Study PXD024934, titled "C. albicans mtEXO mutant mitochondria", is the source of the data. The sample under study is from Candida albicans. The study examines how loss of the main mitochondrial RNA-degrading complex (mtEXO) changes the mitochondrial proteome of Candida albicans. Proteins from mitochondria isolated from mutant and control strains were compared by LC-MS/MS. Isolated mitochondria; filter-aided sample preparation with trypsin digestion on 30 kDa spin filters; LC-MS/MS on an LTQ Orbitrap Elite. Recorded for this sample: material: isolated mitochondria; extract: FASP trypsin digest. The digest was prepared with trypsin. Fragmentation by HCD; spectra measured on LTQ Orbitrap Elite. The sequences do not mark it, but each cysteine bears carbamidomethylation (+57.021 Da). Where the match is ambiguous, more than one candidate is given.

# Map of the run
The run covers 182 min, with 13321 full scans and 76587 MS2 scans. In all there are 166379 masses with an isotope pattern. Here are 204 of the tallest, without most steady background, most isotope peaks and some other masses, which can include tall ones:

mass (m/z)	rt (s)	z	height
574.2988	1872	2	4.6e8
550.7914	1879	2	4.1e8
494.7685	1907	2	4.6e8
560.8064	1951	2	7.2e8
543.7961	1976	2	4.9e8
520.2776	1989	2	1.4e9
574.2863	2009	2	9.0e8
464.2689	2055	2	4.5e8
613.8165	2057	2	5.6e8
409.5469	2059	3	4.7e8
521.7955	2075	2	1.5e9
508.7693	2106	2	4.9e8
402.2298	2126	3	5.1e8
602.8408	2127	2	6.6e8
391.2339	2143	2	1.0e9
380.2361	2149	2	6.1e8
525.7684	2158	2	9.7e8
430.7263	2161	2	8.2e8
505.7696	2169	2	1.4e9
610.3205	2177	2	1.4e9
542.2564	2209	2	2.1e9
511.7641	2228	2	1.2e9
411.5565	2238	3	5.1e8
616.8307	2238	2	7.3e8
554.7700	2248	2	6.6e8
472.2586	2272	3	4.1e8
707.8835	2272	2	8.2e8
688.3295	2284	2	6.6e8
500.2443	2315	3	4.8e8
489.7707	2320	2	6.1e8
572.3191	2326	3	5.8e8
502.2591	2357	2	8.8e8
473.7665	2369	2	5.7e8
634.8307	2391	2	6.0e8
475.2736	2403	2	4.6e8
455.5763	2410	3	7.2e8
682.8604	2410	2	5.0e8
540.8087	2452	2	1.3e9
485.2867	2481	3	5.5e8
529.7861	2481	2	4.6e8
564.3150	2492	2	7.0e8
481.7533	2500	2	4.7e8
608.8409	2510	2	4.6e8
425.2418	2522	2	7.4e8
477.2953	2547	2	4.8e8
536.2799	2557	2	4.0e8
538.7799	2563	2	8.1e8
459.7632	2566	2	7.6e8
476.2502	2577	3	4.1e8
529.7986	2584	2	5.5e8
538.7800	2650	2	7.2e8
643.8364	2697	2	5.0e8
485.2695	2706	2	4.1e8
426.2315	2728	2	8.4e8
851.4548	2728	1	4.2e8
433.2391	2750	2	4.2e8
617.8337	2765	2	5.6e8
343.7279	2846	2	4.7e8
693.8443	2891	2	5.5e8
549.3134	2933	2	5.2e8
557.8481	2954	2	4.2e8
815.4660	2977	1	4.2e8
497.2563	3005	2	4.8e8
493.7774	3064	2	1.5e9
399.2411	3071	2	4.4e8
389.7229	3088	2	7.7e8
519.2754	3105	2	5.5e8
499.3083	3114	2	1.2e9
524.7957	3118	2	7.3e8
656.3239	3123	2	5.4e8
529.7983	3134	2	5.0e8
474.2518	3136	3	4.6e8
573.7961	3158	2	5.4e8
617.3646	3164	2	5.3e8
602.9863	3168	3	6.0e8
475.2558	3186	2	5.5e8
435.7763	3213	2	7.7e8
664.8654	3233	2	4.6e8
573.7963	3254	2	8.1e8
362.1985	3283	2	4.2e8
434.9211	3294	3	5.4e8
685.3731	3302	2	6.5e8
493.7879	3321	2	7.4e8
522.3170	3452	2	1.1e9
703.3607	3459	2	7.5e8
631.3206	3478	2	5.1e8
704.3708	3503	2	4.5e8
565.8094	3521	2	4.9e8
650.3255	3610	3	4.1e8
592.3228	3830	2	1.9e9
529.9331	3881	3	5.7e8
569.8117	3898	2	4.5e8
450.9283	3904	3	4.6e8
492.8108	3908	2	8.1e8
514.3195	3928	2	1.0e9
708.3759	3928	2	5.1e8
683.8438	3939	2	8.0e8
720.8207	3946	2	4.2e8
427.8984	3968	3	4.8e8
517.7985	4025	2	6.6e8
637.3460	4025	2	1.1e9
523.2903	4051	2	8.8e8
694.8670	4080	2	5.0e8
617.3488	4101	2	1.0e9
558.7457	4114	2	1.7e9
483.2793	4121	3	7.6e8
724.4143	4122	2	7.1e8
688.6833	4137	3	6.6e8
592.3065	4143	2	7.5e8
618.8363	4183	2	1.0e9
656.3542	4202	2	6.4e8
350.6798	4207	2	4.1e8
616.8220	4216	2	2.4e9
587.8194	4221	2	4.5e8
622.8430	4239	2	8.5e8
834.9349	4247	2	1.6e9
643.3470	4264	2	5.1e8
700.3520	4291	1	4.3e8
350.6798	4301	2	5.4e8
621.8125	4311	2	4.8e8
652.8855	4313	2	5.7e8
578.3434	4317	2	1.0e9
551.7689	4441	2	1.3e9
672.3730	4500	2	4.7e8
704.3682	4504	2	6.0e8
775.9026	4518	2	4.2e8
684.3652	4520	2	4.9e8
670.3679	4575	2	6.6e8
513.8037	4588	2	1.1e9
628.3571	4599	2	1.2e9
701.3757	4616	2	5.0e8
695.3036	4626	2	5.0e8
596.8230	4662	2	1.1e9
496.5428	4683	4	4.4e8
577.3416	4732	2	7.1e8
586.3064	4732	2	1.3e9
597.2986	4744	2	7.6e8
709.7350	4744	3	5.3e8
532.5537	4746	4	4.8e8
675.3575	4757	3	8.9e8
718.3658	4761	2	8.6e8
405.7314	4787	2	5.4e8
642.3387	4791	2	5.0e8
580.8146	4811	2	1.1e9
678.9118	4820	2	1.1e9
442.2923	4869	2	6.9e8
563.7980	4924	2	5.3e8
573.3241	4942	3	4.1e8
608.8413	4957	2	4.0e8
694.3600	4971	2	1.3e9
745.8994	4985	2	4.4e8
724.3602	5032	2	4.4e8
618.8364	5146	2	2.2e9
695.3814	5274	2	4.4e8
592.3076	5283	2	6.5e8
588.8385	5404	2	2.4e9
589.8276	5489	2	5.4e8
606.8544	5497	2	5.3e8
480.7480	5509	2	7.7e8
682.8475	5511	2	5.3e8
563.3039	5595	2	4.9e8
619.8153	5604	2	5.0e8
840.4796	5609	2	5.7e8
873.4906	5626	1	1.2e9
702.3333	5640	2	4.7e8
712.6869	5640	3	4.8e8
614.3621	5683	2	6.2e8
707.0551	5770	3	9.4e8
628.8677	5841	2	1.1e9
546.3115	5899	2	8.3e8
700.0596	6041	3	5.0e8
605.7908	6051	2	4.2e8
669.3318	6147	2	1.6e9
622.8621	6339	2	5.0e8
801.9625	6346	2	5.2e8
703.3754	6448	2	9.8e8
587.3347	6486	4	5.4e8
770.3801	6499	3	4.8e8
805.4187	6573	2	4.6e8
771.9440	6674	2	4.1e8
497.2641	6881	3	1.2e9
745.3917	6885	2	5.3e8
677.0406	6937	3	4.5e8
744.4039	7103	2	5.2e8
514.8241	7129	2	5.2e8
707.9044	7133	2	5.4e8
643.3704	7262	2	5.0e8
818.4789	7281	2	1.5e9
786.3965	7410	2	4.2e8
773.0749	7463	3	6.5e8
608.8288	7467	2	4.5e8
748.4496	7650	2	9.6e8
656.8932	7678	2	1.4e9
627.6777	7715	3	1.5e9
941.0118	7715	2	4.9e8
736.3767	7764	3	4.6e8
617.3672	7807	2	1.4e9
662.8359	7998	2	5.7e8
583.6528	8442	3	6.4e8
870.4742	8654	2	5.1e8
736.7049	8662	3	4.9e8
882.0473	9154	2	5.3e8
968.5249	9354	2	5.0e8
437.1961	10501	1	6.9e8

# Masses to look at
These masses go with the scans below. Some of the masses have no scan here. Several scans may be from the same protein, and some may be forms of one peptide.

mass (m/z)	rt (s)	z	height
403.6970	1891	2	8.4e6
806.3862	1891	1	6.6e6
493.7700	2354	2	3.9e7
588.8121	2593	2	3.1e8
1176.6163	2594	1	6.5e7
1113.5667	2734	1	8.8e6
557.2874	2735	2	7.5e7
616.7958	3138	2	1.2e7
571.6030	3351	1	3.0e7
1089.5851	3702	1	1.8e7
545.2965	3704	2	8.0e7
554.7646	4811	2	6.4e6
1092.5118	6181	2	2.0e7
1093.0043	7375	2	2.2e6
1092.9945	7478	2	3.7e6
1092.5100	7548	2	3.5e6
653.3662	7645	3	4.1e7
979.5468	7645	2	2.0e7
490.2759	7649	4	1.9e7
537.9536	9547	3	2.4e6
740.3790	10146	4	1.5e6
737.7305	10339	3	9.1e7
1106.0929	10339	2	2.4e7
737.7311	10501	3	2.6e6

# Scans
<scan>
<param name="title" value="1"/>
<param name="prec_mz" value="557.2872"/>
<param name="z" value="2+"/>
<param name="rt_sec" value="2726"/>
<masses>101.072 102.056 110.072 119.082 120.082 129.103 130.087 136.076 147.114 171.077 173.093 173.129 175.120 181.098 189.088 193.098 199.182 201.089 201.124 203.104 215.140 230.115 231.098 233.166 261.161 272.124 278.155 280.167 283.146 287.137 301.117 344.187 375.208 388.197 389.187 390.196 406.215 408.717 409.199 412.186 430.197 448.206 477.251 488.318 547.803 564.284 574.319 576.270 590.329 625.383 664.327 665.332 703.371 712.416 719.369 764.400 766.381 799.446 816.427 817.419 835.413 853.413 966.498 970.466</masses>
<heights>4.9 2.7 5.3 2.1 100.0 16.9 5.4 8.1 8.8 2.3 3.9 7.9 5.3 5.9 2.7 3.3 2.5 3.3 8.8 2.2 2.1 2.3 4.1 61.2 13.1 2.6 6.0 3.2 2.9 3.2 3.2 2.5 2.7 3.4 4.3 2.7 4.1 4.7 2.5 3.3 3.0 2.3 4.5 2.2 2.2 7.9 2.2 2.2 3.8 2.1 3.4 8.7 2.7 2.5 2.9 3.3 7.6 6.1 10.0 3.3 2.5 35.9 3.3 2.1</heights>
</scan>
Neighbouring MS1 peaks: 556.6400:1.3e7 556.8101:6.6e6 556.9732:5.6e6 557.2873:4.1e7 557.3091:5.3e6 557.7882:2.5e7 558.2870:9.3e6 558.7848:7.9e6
Proposed sequence: FLSTTSAQMK
Conf.: 99%
Other possibilities: none close
Protein: Small ribosomal subunit protein mS41 (FYV4, Q5A8X7)
Fragment assignments: immonium Q at 101.072, immonium F at 120.082, y1-H2O at 129.103, y1-NH3 at 130.087, y1 at 147.114, int ST-H2O at 171.077, int LS-CO at 173.129, int ST at 189.088, int LS at 201.124, int TT at 203.104, a2 at 233.166, b2 at 261.161, y2 at 278.155, int SAQ at 287.137, y3-NH3 at 389.187, y3 at 406.215, y4 at 477.251, y5 at 564.284, y6 at 665.332, y7 at 766.381, y8 at 853.413, y9 at 966.498

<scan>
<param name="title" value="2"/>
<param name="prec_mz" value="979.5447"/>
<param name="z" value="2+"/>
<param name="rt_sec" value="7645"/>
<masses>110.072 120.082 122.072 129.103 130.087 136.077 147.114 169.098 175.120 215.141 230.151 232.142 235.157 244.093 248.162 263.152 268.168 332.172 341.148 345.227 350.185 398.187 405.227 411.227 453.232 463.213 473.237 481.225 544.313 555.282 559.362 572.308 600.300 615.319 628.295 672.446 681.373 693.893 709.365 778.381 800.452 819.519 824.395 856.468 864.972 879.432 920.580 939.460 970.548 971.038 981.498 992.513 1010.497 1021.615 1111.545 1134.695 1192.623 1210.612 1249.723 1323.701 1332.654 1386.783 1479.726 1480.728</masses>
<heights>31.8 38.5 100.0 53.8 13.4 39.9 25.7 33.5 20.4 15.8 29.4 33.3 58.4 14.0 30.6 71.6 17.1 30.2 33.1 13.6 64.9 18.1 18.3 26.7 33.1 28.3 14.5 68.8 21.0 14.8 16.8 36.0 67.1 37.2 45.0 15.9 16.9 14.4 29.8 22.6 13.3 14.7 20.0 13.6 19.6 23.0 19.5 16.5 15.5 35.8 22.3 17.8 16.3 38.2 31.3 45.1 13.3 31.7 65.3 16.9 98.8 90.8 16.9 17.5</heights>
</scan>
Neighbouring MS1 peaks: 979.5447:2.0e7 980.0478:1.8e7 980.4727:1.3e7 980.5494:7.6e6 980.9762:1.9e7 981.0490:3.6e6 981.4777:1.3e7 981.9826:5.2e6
Proposed sequence: TKENVHDLTTFLTLIGR
Conf.: 99%
Other possibilities: none close
Protein: Small ribosomal subunit protein mS41 (FYV4, Q5A8X7)
Fragment assignments: immonium H at 110.072, immonium F at 120.082, y1 at 175.120, b2 at 230.151, y2 at 232.142, y3 at 345.227, b4 at 473.237, a5 at 544.313, b5-NH3 at 555.282, y5 at 559.362, b5 at 572.308, y6 at 672.446, a6 at 681.373, y12++ at 693.893, b6 at 709.365, y14++ at 800.452, y7 at 819.519, b7 at 824.395, y15++ at 864.972, prec-H2O++ at 970.548, prec-NH3++ at 971.038, y9 at 1021.615, y10 at 1134.695, y11 at 1249.723, y12 at 1386.783
Probable co-eluting peptide: TGEAFMIVTATGDSTFVGR/2 at m/z 980.48, with y9 at 939.460, y10 at 1010.497, y11 at 1111.545, y12 at 1210.612, y13 at 1323.701

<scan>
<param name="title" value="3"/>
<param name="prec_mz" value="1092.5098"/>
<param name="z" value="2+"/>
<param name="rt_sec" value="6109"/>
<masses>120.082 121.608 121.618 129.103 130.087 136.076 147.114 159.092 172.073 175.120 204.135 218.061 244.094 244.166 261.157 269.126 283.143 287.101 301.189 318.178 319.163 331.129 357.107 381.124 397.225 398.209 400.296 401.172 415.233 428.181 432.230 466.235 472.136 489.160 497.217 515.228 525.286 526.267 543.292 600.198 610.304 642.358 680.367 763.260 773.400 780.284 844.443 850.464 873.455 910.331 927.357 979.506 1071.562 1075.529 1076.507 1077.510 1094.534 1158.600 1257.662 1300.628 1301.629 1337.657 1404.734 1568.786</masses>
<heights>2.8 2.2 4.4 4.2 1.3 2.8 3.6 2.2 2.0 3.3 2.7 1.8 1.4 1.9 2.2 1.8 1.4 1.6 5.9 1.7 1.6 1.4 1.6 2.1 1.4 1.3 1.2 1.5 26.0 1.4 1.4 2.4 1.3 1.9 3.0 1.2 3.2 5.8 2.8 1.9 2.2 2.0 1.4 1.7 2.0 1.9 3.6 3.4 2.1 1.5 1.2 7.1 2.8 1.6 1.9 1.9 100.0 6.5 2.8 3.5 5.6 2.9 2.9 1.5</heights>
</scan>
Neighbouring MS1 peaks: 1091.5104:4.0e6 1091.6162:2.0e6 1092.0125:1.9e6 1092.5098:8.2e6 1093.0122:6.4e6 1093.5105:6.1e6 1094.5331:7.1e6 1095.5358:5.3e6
Proposed sequence: NGDSDQYFVSGGIAMVQPGNK
Conf.: 99%
Other possibilities: none close
Protein: ATP synthase subunit delta, mitochondrial (ATP16, A0A1D8PUD2)
Fragment assignments: immonium F at 120.082, y1-H2O at 129.103, y1-NH3 at 130.087, immonium Y at 136.076, y1 at 147.114, b2 at 172.073, y2 at 261.157, int PGN at 269.126, int QPG at 283.143, b3 at 287.101, y3 at 318.178, int SDQ at 331.129, b4-NH3 at 357.107, y4-H2O at 397.225, y4-NH3 at 398.209, y4 at 415.233, b5-NH3 at 472.136, b5 at 489.160, y5-NH3 at 526.267, y5 at 543.292, b6-NH3 at 600.198, y6 at 642.358, b7-NH3 at 763.260, y7 at 773.400, b7 at 780.284, y8 at 844.443, b8-NH3 at 910.331, b8 at 927.357, y11 at 1071.562, y12 at 1158.600, y13 at 1257.662, y14 at 1404.734

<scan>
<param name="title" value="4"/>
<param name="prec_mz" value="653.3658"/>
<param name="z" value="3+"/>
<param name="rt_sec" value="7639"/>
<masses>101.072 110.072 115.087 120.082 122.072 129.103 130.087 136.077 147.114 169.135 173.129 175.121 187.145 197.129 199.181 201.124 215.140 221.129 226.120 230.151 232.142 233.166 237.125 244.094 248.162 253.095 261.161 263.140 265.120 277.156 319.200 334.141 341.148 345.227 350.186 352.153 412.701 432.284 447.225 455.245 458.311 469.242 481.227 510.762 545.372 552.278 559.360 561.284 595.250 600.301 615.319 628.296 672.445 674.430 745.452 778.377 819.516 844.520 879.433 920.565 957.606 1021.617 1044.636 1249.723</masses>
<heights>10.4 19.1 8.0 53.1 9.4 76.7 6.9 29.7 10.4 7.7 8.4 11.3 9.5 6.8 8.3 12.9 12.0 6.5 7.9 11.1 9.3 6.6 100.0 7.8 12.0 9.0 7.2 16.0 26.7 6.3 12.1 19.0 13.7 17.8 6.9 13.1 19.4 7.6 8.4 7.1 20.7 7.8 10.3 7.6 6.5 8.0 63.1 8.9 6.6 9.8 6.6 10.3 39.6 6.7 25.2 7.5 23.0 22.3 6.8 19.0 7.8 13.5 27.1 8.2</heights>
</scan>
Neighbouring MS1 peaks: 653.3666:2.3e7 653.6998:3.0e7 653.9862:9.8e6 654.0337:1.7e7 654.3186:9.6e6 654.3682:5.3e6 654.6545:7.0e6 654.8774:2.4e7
Same neutral mass as scan 2, at another charge and at about the same time. The peaks in common include that scan's y1, y2, y3, y5, y6, y7, y9 and y11.
Proposed sequence: TKENVHDLTTFLTLIGR
Conf.: 98%
Other possibilities: none close
Protein: Small ribosomal subunit protein mS41 (FYV4, Q5A8X7)
Fragment assignments: immonium H at 110.072, immonium F at 120.082, y1 at 175.121, int LT-CO at 187.145, int LT-H2O at 197.129, int LT at 215.140, b2 at 230.151, y2 at 232.142, int FL-CO at 233.166, b4++ at 237.125, int EN at 244.094, int HD at 253.095, int FL at 261.161, y3 at 345.227, b7++ at 412.701, y4 at 458.311, b8++ at 469.242, b9-H2O++ at 510.762, y5 at 559.360, b10-H2O++ at 561.284, y6 at 672.445, y7 at 819.516, y8 at 920.565, y9 at 1021.617, y11 at 1249.723

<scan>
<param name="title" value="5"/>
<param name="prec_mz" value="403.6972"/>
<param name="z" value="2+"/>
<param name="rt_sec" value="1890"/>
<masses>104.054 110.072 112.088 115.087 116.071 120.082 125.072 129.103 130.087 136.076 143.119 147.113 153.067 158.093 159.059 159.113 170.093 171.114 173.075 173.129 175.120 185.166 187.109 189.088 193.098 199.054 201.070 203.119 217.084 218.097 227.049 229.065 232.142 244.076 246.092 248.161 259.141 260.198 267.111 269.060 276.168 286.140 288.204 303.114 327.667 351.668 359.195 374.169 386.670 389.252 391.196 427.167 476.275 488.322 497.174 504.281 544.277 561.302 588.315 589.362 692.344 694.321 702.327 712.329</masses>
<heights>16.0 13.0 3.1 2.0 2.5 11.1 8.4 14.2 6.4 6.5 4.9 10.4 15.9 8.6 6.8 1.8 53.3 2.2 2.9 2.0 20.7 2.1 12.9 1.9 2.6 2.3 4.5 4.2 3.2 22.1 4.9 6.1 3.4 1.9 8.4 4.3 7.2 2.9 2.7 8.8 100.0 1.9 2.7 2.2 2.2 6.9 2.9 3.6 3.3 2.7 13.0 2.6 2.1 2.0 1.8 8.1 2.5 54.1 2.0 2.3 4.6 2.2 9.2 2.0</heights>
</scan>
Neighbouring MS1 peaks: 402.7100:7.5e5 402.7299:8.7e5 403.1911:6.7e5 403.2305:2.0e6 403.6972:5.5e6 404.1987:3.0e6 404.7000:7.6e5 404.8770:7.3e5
Proposed sequence: NMGIDTR
Conf.: 99%
Other possibilities: none close
Protein: Small ribosomal subunit protein mS41 (FYV4, Q5A8X7)
Fragment assignments: immonium M at 104.054, immonium R-NH3 at 112.088, int GI-CO at 143.119, y1-NH3 at 158.093, int GI at 171.114, y1 at 175.120, int DT-CO at 189.088, int DT at 217.084, a2 at 218.097, b2-NH3 at 229.065, b2 at 246.092, y2-NH3 at 259.141, y2 at 276.168, int GID at 286.140, b3 at 303.114, y3-NH3 at 374.169, y3 at 391.196, y4 at 504.281, y5-NH3 at 544.277, y5 at 561.302, y6 at 692.344

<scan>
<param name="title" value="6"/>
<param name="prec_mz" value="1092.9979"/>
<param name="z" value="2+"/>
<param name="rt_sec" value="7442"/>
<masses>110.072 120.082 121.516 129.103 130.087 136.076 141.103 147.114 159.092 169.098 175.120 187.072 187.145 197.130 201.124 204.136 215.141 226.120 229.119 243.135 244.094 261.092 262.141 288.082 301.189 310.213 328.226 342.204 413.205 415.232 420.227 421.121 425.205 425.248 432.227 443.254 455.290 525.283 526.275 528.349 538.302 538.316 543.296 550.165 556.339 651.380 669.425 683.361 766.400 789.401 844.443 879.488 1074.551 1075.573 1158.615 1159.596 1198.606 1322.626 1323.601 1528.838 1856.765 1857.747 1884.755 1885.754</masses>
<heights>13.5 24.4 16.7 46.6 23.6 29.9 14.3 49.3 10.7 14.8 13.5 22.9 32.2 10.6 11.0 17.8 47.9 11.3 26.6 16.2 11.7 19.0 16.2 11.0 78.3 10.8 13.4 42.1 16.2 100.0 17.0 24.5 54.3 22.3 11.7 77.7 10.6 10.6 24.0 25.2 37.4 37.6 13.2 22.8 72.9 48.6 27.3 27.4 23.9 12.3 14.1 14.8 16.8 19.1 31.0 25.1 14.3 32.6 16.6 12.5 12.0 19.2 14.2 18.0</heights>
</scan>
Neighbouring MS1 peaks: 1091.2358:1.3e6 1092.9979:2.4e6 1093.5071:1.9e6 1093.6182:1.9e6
Relative to scan 3, this peptide measures about 0.98 Da heavier. Shared peaks include scan 3's y1, y4, y5, y8 and y12. Moved by the same mass: that scan's b3 to 288.082.
Proposed sequence: N(+0.98)GDSDQYFVSGGIAMVQPGNK
Conf.: 70%
Other possibilities: none close
Protein: ATP synthase subunit delta, mitochondrial (ATP16, A0A1D8PUD2), if the peptide is right
Fragment assignments: immonium F at 120.082, y1-H2O at 129.103, y1-NH3 at 130.087, immonium Y at 136.076, y1 at 147.114, b3 at 288.082, y4 at 415.232, y5-NH3 at 526.275, y5 at 543.296, y8 at 844.443, y12 at 1158.615

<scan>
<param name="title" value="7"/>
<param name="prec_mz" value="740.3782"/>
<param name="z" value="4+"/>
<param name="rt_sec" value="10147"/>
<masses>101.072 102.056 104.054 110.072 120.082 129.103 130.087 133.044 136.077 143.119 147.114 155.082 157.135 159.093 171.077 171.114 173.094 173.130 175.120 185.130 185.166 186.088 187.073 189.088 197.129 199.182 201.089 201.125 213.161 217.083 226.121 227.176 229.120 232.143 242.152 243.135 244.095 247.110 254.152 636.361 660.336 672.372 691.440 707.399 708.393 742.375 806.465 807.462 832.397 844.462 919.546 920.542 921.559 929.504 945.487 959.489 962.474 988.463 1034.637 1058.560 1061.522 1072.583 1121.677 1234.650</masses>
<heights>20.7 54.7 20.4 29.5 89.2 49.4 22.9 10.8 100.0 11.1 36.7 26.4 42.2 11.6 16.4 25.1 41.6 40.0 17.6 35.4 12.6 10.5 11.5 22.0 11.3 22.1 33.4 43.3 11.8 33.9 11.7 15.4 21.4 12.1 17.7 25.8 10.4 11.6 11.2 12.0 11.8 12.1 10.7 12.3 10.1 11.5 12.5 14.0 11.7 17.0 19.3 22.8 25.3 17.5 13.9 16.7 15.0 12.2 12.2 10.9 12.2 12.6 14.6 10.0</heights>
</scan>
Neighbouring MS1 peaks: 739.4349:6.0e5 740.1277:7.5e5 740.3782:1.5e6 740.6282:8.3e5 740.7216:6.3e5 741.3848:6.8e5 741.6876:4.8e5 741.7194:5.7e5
Proposed sequence: AESSDEKVAAEANIELEVLDALQHFTK isolated at M+1
Conf.: 90%
Other possibilities: none close
Protein: ATP synthase subunit delta, mitochondrial (ATP16, A0A1D8PUD2)
Fragment assignments: immonium Q at 101.072, immonium E at 102.056, immonium H at 110.072, immonium F at 120.082, y1-H2O at 129.103, y1-NH3 at 130.087, y1 at 147.114, a2 at 173.094, b2 at 201.089, int VAA at 242.152, y5 at 660.336, y12++ at 707.399, y7 at 844.462, y8 at 959.489, b10 at 988.463, y9 at 1072.583, y22++ at 1234.650

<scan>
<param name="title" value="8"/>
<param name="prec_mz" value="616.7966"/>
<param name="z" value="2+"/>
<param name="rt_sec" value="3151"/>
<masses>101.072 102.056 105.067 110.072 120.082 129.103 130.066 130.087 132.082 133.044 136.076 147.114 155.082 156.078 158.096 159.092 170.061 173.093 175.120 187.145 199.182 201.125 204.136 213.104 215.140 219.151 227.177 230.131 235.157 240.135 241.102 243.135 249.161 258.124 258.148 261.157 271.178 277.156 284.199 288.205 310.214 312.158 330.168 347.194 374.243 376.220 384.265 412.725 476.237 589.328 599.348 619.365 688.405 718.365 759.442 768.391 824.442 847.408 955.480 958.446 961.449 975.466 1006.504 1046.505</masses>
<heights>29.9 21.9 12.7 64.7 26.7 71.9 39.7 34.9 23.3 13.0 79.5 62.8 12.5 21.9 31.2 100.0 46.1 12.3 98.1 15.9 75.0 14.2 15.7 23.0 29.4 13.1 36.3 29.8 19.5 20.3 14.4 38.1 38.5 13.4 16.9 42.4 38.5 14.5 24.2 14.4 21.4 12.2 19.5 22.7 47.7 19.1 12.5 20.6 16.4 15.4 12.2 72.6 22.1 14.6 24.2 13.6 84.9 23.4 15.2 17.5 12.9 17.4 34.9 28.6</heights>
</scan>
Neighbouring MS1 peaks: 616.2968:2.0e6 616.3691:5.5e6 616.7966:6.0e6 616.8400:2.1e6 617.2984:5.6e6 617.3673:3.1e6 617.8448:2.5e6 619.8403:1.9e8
Proposed sequence: WAQEELEAEK
Conf.: 99%
Other possibilities: none close
Protein: Small ribosomal subunit protein mS41 (FYV4, Q5A8X7)
Fragment assignments: immonium Q at 101.072, immonium E at 102.056, y1-H2O at 129.103, y1-NH3 at 130.087, y1 at 147.114, immonium W at 159.092, a2 at 230.131, b2 at 258.124, y2-H2O at 258.148, y3-NH3 at 330.168, y3 at 347.194, y4 at 476.237, y5 at 589.328, y6 at 718.365, y7 at 847.408, y8-NH3 at 958.446, y8 at 975.466, y9 at 1046.505

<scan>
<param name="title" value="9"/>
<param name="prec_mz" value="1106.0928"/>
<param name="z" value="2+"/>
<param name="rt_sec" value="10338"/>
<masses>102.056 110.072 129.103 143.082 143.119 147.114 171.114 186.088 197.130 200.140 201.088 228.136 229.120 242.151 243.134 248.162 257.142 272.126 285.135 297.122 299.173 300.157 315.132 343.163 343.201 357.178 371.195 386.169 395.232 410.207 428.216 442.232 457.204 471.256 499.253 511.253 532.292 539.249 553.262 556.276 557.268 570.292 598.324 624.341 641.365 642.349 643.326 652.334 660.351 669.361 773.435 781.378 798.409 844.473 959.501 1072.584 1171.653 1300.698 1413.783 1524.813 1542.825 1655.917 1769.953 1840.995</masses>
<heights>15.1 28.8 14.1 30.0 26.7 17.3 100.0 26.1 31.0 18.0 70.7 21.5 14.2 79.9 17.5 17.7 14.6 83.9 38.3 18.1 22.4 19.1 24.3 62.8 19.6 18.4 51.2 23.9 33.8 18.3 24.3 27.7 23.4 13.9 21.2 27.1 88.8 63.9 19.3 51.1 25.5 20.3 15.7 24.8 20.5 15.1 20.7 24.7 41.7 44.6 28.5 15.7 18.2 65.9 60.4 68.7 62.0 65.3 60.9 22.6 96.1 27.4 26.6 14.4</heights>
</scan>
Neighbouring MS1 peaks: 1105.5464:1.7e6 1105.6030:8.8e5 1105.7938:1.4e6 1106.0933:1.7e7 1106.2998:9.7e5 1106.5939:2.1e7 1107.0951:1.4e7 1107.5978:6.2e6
Proposed sequence: VAAEANIELEVLDALQHFTK
Conf.: 99%
Other possibilities: none close
Protein: ATP synthase subunit delta, mitochondrial (ATP16, A0A1D8PUD2)
Fragment assignments: immonium E at 102.056, immonium H at 110.072, y1-H2O at 129.103, int AA at 143.082, a2 at 143.119, y1 at 147.114, b2 at 171.114, int AN at 186.088, int NI-CO at 200.140, int AE at 201.088, int NI at 228.136, int EV at 229.120, b3 at 242.151, int IE at 243.134, y2 at 248.162, int HF-CO at 257.142, int AAE at 272.126, int HF at 285.135, int EAN-H2O at 297.122, int ANI at 299.173, int LDA at 300.157, int EAN at 315.132, int AAEA at 343.163, a4 at 343.201, int NIE at 357.178, b4 at 371.195, int AEAN at 386.169, y3 at 395.232, int EANI at 428.216, b5 at 442.232, y4 at 532.292, b6-NH3 at 539.249, b6 at 556.276, a7 at 641.365, y5-NH3 at 643.326, b7-NH3 at 652.334, y5 at 660.351, b7 at 669.361, y6 at 773.435, b8-NH3 at 781.378, b8 at 798.409, y7 at 844.473, y8 at 959.501, y9 at 1072.584, y10 at 1171.653, y11 at 1300.698, y12 at 1413.783, y13-H2O at 1524.813, y13 at 1542.825, y14 at 1655.917, y15 at 1769.953, y16 at 1840.995

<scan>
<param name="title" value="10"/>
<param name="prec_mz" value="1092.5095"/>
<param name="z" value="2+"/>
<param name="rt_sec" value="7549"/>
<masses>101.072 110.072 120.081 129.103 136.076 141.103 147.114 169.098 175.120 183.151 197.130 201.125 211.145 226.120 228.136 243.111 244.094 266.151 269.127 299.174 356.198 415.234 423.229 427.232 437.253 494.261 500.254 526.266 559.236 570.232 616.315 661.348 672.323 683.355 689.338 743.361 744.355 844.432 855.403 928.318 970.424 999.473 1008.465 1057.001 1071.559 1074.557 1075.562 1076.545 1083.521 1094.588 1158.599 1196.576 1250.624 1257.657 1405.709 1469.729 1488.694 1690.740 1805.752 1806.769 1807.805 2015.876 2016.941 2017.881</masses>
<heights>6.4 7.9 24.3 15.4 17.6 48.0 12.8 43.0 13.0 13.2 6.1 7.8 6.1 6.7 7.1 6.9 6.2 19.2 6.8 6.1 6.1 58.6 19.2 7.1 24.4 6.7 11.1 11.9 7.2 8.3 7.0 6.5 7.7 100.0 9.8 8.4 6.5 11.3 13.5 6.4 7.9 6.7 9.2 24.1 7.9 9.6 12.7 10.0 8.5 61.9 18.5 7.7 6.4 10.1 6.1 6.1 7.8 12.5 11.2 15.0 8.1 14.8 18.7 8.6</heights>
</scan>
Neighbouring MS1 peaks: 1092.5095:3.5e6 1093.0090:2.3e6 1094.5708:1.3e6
Same precursor as scan 3, but 24 min later. Shared peaks include that scan's y1, y4, y8, y11, y12 and y13.
Proposed sequence: NGDSDQYFVSGGIAMVQPGNK
Conf.: 90%
Other possibilities: none close
Protein: ATP synthase subunit delta, mitochondrial (ATP16, A0A1D8PUD2)
Fragment assignments: immonium Q at 101.072, immonium F at 120.081, y1-H2O at 129.103, immonium Y at 136.076, y1 at 147.114, y4 at 415.234, y5-NH3 at 526.266, y8 at 844.432, y11 at 1071.559, prec-H2O++ at 1083.521, y12 at 1158.599, y13 at 1257.657

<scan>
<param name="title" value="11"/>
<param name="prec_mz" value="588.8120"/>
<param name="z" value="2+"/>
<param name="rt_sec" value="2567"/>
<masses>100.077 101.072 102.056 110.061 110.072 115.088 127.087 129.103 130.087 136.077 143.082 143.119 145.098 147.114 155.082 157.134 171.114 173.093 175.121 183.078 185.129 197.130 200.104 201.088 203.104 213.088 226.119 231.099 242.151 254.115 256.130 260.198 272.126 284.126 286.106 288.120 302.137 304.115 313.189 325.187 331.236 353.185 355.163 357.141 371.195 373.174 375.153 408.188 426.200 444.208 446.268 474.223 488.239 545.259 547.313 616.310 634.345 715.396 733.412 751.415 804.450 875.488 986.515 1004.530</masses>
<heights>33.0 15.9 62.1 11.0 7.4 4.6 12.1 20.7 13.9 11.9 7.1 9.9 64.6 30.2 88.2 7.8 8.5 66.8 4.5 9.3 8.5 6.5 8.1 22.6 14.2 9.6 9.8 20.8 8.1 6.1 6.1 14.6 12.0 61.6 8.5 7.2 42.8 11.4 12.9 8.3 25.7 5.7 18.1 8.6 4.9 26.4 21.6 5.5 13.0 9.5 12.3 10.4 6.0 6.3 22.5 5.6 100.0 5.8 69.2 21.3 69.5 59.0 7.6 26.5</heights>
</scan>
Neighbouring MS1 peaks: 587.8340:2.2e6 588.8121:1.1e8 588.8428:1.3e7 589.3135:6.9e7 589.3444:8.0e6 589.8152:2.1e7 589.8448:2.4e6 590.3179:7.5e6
Proposed sequence: ATEAAVSTDALK
Conf.: 99%
Other possibilities: none close
Protein: ATP synthase subunit delta, mitochondrial (ATP16, A0A1D8PUD2)
Fragment assignments: immonium E at 102.056, int AA-CO at 115.088, y1-H2O at 129.103, y1-NH3 at 130.087, int AA at 143.082, int AV-CO at 143.119, a2 at 145.098, y1 at 147.114, b2-H2O at 155.082, int AL-CO at 157.134, int AV at 171.114, b2 at 173.093, int EA-H2O at 183.078, int AL at 185.129, int EA at 201.088, int TE-CO at 203.104, int TE-H2O at 213.088, int TE at 231.099, int AAV at 242.151, int EAA-H2O at 254.115, y2 at 260.198, int EAA at 272.126, b3-H2O at 284.126, int STD-H2O at 286.106, int TDA at 288.120, b3 at 302.137, int STD at 304.115, y3 at 331.236, b4-H2O at 355.163, int EAAV at 371.195, b4 at 373.174, int STDA at 375.153, b5-H2O at 426.200, b5 at 444.208, y4 at 446.268, y5 at 547.313, y6 at 634.345, y7-H2O at 715.396, y7 at 733.412, y8 at 804.450, y9 at 875.488, y10-H2O at 986.515, y10 at 1004.530

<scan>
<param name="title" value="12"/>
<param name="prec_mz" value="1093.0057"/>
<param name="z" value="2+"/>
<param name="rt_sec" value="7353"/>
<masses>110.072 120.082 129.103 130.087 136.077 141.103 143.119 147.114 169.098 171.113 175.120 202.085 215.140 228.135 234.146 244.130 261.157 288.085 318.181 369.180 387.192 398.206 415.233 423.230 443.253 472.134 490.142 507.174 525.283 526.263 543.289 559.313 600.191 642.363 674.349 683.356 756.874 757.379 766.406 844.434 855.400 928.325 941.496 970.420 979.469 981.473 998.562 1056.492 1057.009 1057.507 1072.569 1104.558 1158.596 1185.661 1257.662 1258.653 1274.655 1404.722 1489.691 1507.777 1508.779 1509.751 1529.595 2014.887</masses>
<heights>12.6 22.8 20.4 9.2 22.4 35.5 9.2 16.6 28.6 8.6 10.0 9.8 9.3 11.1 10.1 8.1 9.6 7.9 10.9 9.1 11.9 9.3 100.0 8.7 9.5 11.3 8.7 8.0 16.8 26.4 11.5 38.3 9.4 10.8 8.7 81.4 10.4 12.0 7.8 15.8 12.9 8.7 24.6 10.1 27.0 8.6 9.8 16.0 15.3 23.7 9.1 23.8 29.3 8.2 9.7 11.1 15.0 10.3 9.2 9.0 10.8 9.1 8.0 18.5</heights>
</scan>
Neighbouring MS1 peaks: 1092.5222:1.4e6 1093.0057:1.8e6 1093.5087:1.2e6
Compared with scan 3, the neutral mass is about 0.99 Da heavier. Recurring here: scan 3's y3, y4, y5, y6, y8, y12, y13 and y14. Shifted by that mass: scan 3's b3 to 288.085, b5 to 490.142.
Proposed sequence: N(+0.98)GDSDQYFVSGGIAMVQPGNK
Conf.: 98%
Other possibilities: none close
Protein: ATP synthase subunit delta, mitochondrial (ATP16, A0A1D8PUD2)
Fragment assignments: immonium F at 120.082, y1-H2O at 129.103, y1-NH3 at 130.087, immonium Y at 136.077, y1 at 147.114, int SGG at 202.085, int GGI at 228.135, y2-NH3 at 244.130, y2 at 261.157, b3 at 288.085, y3 at 318.181, y4-NH3 at 398.206, y4 at 415.233, b5-H2O at 472.134, b5 at 490.142, y5-NH3 at 526.263, y5 at 543.289, b6-H2O at 600.191, y6 at 642.363, y8 at 844.434, b8 at 928.325, y12 at 1158.596, y13 at 1257.662, y14 at 1404.722

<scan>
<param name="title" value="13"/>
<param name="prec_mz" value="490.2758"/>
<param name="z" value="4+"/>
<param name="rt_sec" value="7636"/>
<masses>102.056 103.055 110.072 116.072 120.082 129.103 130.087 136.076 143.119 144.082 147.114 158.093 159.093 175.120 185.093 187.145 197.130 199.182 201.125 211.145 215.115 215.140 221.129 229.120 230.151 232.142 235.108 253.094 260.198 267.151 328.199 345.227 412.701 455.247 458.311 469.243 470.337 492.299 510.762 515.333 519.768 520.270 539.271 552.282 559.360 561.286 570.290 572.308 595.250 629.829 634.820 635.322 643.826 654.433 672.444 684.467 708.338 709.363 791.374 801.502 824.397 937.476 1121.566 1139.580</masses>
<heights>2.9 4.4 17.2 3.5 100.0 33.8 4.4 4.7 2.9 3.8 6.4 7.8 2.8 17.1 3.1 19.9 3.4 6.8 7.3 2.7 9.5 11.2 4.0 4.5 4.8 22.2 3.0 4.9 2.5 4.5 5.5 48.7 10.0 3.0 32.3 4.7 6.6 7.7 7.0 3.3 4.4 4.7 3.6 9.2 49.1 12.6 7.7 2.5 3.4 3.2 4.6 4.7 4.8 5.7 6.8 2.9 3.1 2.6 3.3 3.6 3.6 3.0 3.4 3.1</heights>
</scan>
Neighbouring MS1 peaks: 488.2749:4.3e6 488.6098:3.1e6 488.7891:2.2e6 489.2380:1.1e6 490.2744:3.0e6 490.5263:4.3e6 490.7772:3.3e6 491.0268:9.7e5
Same neutral mass as scan 2, in a different charge state and at about the same time. Shared peaks include that scan's b5, b6, b7, y1, y2, y3, y5 and y6.
Proposed sequence: TKENVHDLTTFLTLIGR
Conf.: 98%
Other possibilities: none close
Protein: Small ribosomal subunit protein mS41 (FYV4, Q5A8X7)
Fragment assignments: immonium E at 102.056, immonium H at 110.072, immonium F at 120.082, y1-NH3 at 158.093, y1 at 175.120, int LT-CO at 187.145, int LT-H2O at 197.130, int DL-CO at 201.125, y2-NH3 at 215.115, int LT at 215.140, int DL at 229.120, b2 at 230.151, y2 at 232.142, int HD at 253.094, y3-NH3 at 328.199, y3 at 345.227, b7++ at 412.701, y4 at 458.311, b8++ at 469.243, b9-H2O++ at 510.762, b9++ at 519.768, b9++ M+1 at 520.270, y5 at 559.360, b10-H2O++ at 561.286, b10++ at 570.290, b5 at 572.308, b11-H2O++ at 634.820, b11-H2O++ M+1 at 635.322, b11++ at 643.826, y6-H2O at 654.433, y6 at 672.444, b6 at 709.363, y7-H2O at 801.502, b7 at 824.397, b8 at 937.476, b10-H2O at 1121.566, b10 at 1139.580

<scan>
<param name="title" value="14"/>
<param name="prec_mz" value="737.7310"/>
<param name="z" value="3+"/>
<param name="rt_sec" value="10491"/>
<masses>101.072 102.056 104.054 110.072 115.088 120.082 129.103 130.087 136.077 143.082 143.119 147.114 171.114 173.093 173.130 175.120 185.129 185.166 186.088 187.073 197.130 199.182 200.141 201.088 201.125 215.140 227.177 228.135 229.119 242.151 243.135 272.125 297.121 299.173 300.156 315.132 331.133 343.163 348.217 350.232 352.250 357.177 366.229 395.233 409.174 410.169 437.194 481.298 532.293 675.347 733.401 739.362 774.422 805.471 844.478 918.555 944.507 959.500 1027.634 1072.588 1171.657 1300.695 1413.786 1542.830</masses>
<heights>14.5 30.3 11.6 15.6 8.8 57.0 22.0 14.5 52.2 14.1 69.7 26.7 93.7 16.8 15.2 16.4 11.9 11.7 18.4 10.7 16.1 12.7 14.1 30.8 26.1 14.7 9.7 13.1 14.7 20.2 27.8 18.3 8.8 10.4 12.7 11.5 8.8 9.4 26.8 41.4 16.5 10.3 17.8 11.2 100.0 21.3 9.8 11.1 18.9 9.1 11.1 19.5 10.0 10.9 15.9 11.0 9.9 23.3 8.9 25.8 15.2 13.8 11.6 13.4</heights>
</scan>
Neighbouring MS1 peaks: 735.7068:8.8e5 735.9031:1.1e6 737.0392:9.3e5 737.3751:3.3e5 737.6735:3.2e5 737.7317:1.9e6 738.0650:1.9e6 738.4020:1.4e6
The same neutral mass as scan 9, in a different charge state, but 3 min later. Shared peaks include that scan's y4, y7, y8, y9, y10, y11, y12 and y13.
Proposed sequence: VAAEANIELEVLDALQHFTK
Conf.: 99%
Other possibilities: none close
Protein: ATP synthase subunit delta, mitochondrial (ATP16, A0A1D8PUD2)
Fragment assignments: immonium Q at 101.072, immonium E at 102.056, immonium H at 110.072, immonium F at 120.082, y1-H2O at 129.103, y1-NH3 at 130.087, a2 at 143.119, y1 at 147.114, b2 at 171.114, b3 at 242.151, int AAE at 272.125, int EAN-H2O at 297.121, int ANI at 299.173, int LDA at 300.156, int EAN at 315.132, int AAEA at 343.163, int NIE at 357.177, y3 at 395.233, y4 at 532.293, y7 at 844.478, y8 at 959.500, y9 at 1072.588, y10 at 1171.657, y11 at 1300.695, y12 at 1413.786, y13 at 1542.830

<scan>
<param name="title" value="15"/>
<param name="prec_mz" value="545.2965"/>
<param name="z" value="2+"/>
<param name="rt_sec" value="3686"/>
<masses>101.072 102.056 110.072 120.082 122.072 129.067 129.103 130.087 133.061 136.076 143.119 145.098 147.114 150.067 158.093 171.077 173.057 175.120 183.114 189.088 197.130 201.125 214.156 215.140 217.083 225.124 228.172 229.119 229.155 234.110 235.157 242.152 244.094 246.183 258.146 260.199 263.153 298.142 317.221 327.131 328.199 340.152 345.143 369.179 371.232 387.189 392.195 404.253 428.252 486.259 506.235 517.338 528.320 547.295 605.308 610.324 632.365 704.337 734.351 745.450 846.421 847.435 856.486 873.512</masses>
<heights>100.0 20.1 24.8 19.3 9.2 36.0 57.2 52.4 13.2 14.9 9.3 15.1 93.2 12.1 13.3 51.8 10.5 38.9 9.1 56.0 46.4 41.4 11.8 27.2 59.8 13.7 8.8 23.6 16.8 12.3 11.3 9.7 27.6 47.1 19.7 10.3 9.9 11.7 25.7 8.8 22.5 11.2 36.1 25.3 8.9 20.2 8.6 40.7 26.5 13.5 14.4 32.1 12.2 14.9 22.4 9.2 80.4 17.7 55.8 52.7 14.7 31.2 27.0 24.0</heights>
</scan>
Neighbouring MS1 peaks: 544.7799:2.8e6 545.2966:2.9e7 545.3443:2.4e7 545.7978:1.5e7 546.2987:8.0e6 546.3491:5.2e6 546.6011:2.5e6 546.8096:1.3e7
Proposed sequence: TDQIDLSAVK
Conf.: 99%
Other possibilities: none close
Protein: ATP synthase subunit delta, mitochondrial (ATP16, A0A1D8PUD2)
Fragment assignments: immonium Q at 101.072, y1-H2O at 129.103, y1-NH3 at 130.087, y1 at 147.114, int LS-H2O at 183.114, a2 at 189.088, int LS at 201.125, int QI-CO at 214.156, b2 at 217.083, y2-H2O at 228.172, int ID at 229.119, y2-NH3 at 229.155, int QI at 242.152, int DQ at 244.094, y2 at 246.183, int SAV at 258.146, y3 at 317.221, b3-H2O at 327.131, b3 at 345.143, int LSAV at 371.232, int DLSA at 387.189, y4 at 404.253, y8-H2O++ at 428.252, y9-NH3++ at 486.259, y5 at 517.338, y6 at 632.365, y7 at 745.450, y8-NH3 at 856.486, y8 at 873.512

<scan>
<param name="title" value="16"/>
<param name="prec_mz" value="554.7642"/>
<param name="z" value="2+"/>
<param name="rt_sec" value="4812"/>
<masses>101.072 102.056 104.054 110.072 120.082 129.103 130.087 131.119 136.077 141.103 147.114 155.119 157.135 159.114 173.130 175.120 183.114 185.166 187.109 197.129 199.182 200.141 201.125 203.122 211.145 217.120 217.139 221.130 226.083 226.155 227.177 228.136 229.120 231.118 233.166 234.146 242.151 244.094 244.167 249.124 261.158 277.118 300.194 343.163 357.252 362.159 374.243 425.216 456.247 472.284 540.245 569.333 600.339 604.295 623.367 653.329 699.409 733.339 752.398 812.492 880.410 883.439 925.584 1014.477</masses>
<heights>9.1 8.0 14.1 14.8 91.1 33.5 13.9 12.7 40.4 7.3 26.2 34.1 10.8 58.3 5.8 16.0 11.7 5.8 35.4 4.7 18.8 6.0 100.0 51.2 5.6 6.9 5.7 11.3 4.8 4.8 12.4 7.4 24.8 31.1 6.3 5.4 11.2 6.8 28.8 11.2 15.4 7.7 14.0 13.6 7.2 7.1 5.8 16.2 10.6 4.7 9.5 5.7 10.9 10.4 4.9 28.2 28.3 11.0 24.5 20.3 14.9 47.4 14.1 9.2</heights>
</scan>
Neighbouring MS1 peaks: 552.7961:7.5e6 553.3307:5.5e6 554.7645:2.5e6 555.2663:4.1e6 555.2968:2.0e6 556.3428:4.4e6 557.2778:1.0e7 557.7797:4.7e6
Proposed sequence: DLFEDDLNK
Conf.: 99%
Other possibilities: none close
Protein: Small ribosomal subunit protein mS41 (FYV4, Q5A8X7)
Fragment assignments: immonium E at 102.056, immonium F at 120.082, y1-H2O at 129.103, y1-NH3 at 130.087, y1 at 147.114, a2 at 201.125, b2 at 229.120, y2 at 261.158, int DLN at 343.163, y3 at 374.243, y5 at 604.295, y6 at 733.339, y7 at 880.410

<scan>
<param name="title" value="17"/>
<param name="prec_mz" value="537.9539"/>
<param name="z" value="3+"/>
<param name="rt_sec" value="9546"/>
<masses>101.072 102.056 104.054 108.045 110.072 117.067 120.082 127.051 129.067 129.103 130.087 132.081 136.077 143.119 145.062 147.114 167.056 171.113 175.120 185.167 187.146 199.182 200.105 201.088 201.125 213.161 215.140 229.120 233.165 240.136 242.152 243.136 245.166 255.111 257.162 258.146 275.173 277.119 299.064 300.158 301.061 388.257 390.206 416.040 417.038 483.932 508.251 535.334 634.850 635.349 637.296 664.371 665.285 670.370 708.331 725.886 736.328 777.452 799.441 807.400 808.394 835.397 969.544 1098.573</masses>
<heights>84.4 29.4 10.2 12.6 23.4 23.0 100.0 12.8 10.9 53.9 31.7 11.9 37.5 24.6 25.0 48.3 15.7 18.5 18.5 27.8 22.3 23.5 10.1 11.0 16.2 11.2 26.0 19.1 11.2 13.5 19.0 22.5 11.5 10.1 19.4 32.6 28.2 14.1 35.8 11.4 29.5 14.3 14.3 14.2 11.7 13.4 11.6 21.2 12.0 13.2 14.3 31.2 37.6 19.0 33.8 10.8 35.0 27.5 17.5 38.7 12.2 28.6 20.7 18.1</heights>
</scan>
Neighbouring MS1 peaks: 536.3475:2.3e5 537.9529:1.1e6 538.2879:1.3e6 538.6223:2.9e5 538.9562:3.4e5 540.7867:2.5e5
Proposed sequence: no reliable match

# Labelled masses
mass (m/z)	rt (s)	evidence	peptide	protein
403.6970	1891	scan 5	NMGIDTR	FYV4
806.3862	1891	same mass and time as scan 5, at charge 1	NMGIDTR	FYV4
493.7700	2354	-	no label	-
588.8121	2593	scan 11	ATEAAVSTDALK	ATP16
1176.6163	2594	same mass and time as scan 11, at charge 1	ATEAAVSTDALK	ATP16
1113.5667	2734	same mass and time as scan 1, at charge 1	FLSTTSAQMK	FYV4
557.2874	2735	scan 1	FLSTTSAQMK	FYV4
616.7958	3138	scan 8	WAQEELEAEK	FYV4
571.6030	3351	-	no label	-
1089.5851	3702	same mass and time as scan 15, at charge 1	TDQIDLSAVK	ATP16
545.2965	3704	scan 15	TDQIDLSAVK	ATP16
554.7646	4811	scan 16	DLFEDDLNK	FYV4
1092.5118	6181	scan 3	NGDSDQYFVSGGIAMVQPGNK	ATP16
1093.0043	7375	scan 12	N(+0.98)GDSDQYFVSGGIAMVQPGNK	ATP16
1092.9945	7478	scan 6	N(+0.98)GDSDQYFVSGGIAMVQPGNK (uncertain)	ATP16, if the peptide is right
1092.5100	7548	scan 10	NGDSDQYFVSGGIAMVQPGNK	ATP16
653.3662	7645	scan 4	TKENVHDLTTFLTLIGR	FYV4
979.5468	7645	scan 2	TKENVHDLTTFLTLIGR	FYV4
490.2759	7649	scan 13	TKENVHDLTTFLTLIGR	FYV4
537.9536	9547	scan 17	no label	-
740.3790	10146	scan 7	AESSDEKVAAEANIELEVLDALQHFTK isolated at M+1	ATP16
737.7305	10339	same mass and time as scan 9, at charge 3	VAAEANIELEVLDALQHFTK	ATP16
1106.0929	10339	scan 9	VAAEANIELEVLDALQHFTK	ATP16
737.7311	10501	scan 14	VAAEANIELEVLDALQHFTK	ATP16

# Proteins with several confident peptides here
- Scans 1, 2, 4, 5, 8, 13 and 16: 5 peptides of Small ribosomal subunit protein mS41 (FYV4, Q5A8X7). These scans cover residues 53-69, 76-101 and 155-164 of its 170 residues.
- Scans 3, 7, 9, 10, 11, 12, 14 and 15: 5 peptides of ATP synthase subunit delta, mitochondrial (ATP16, A0A1D8PUD2). These scans cover residues 22-33, 85-105, 116-125 and 135-161 of its 161 residues. Scan 6 may belong here too.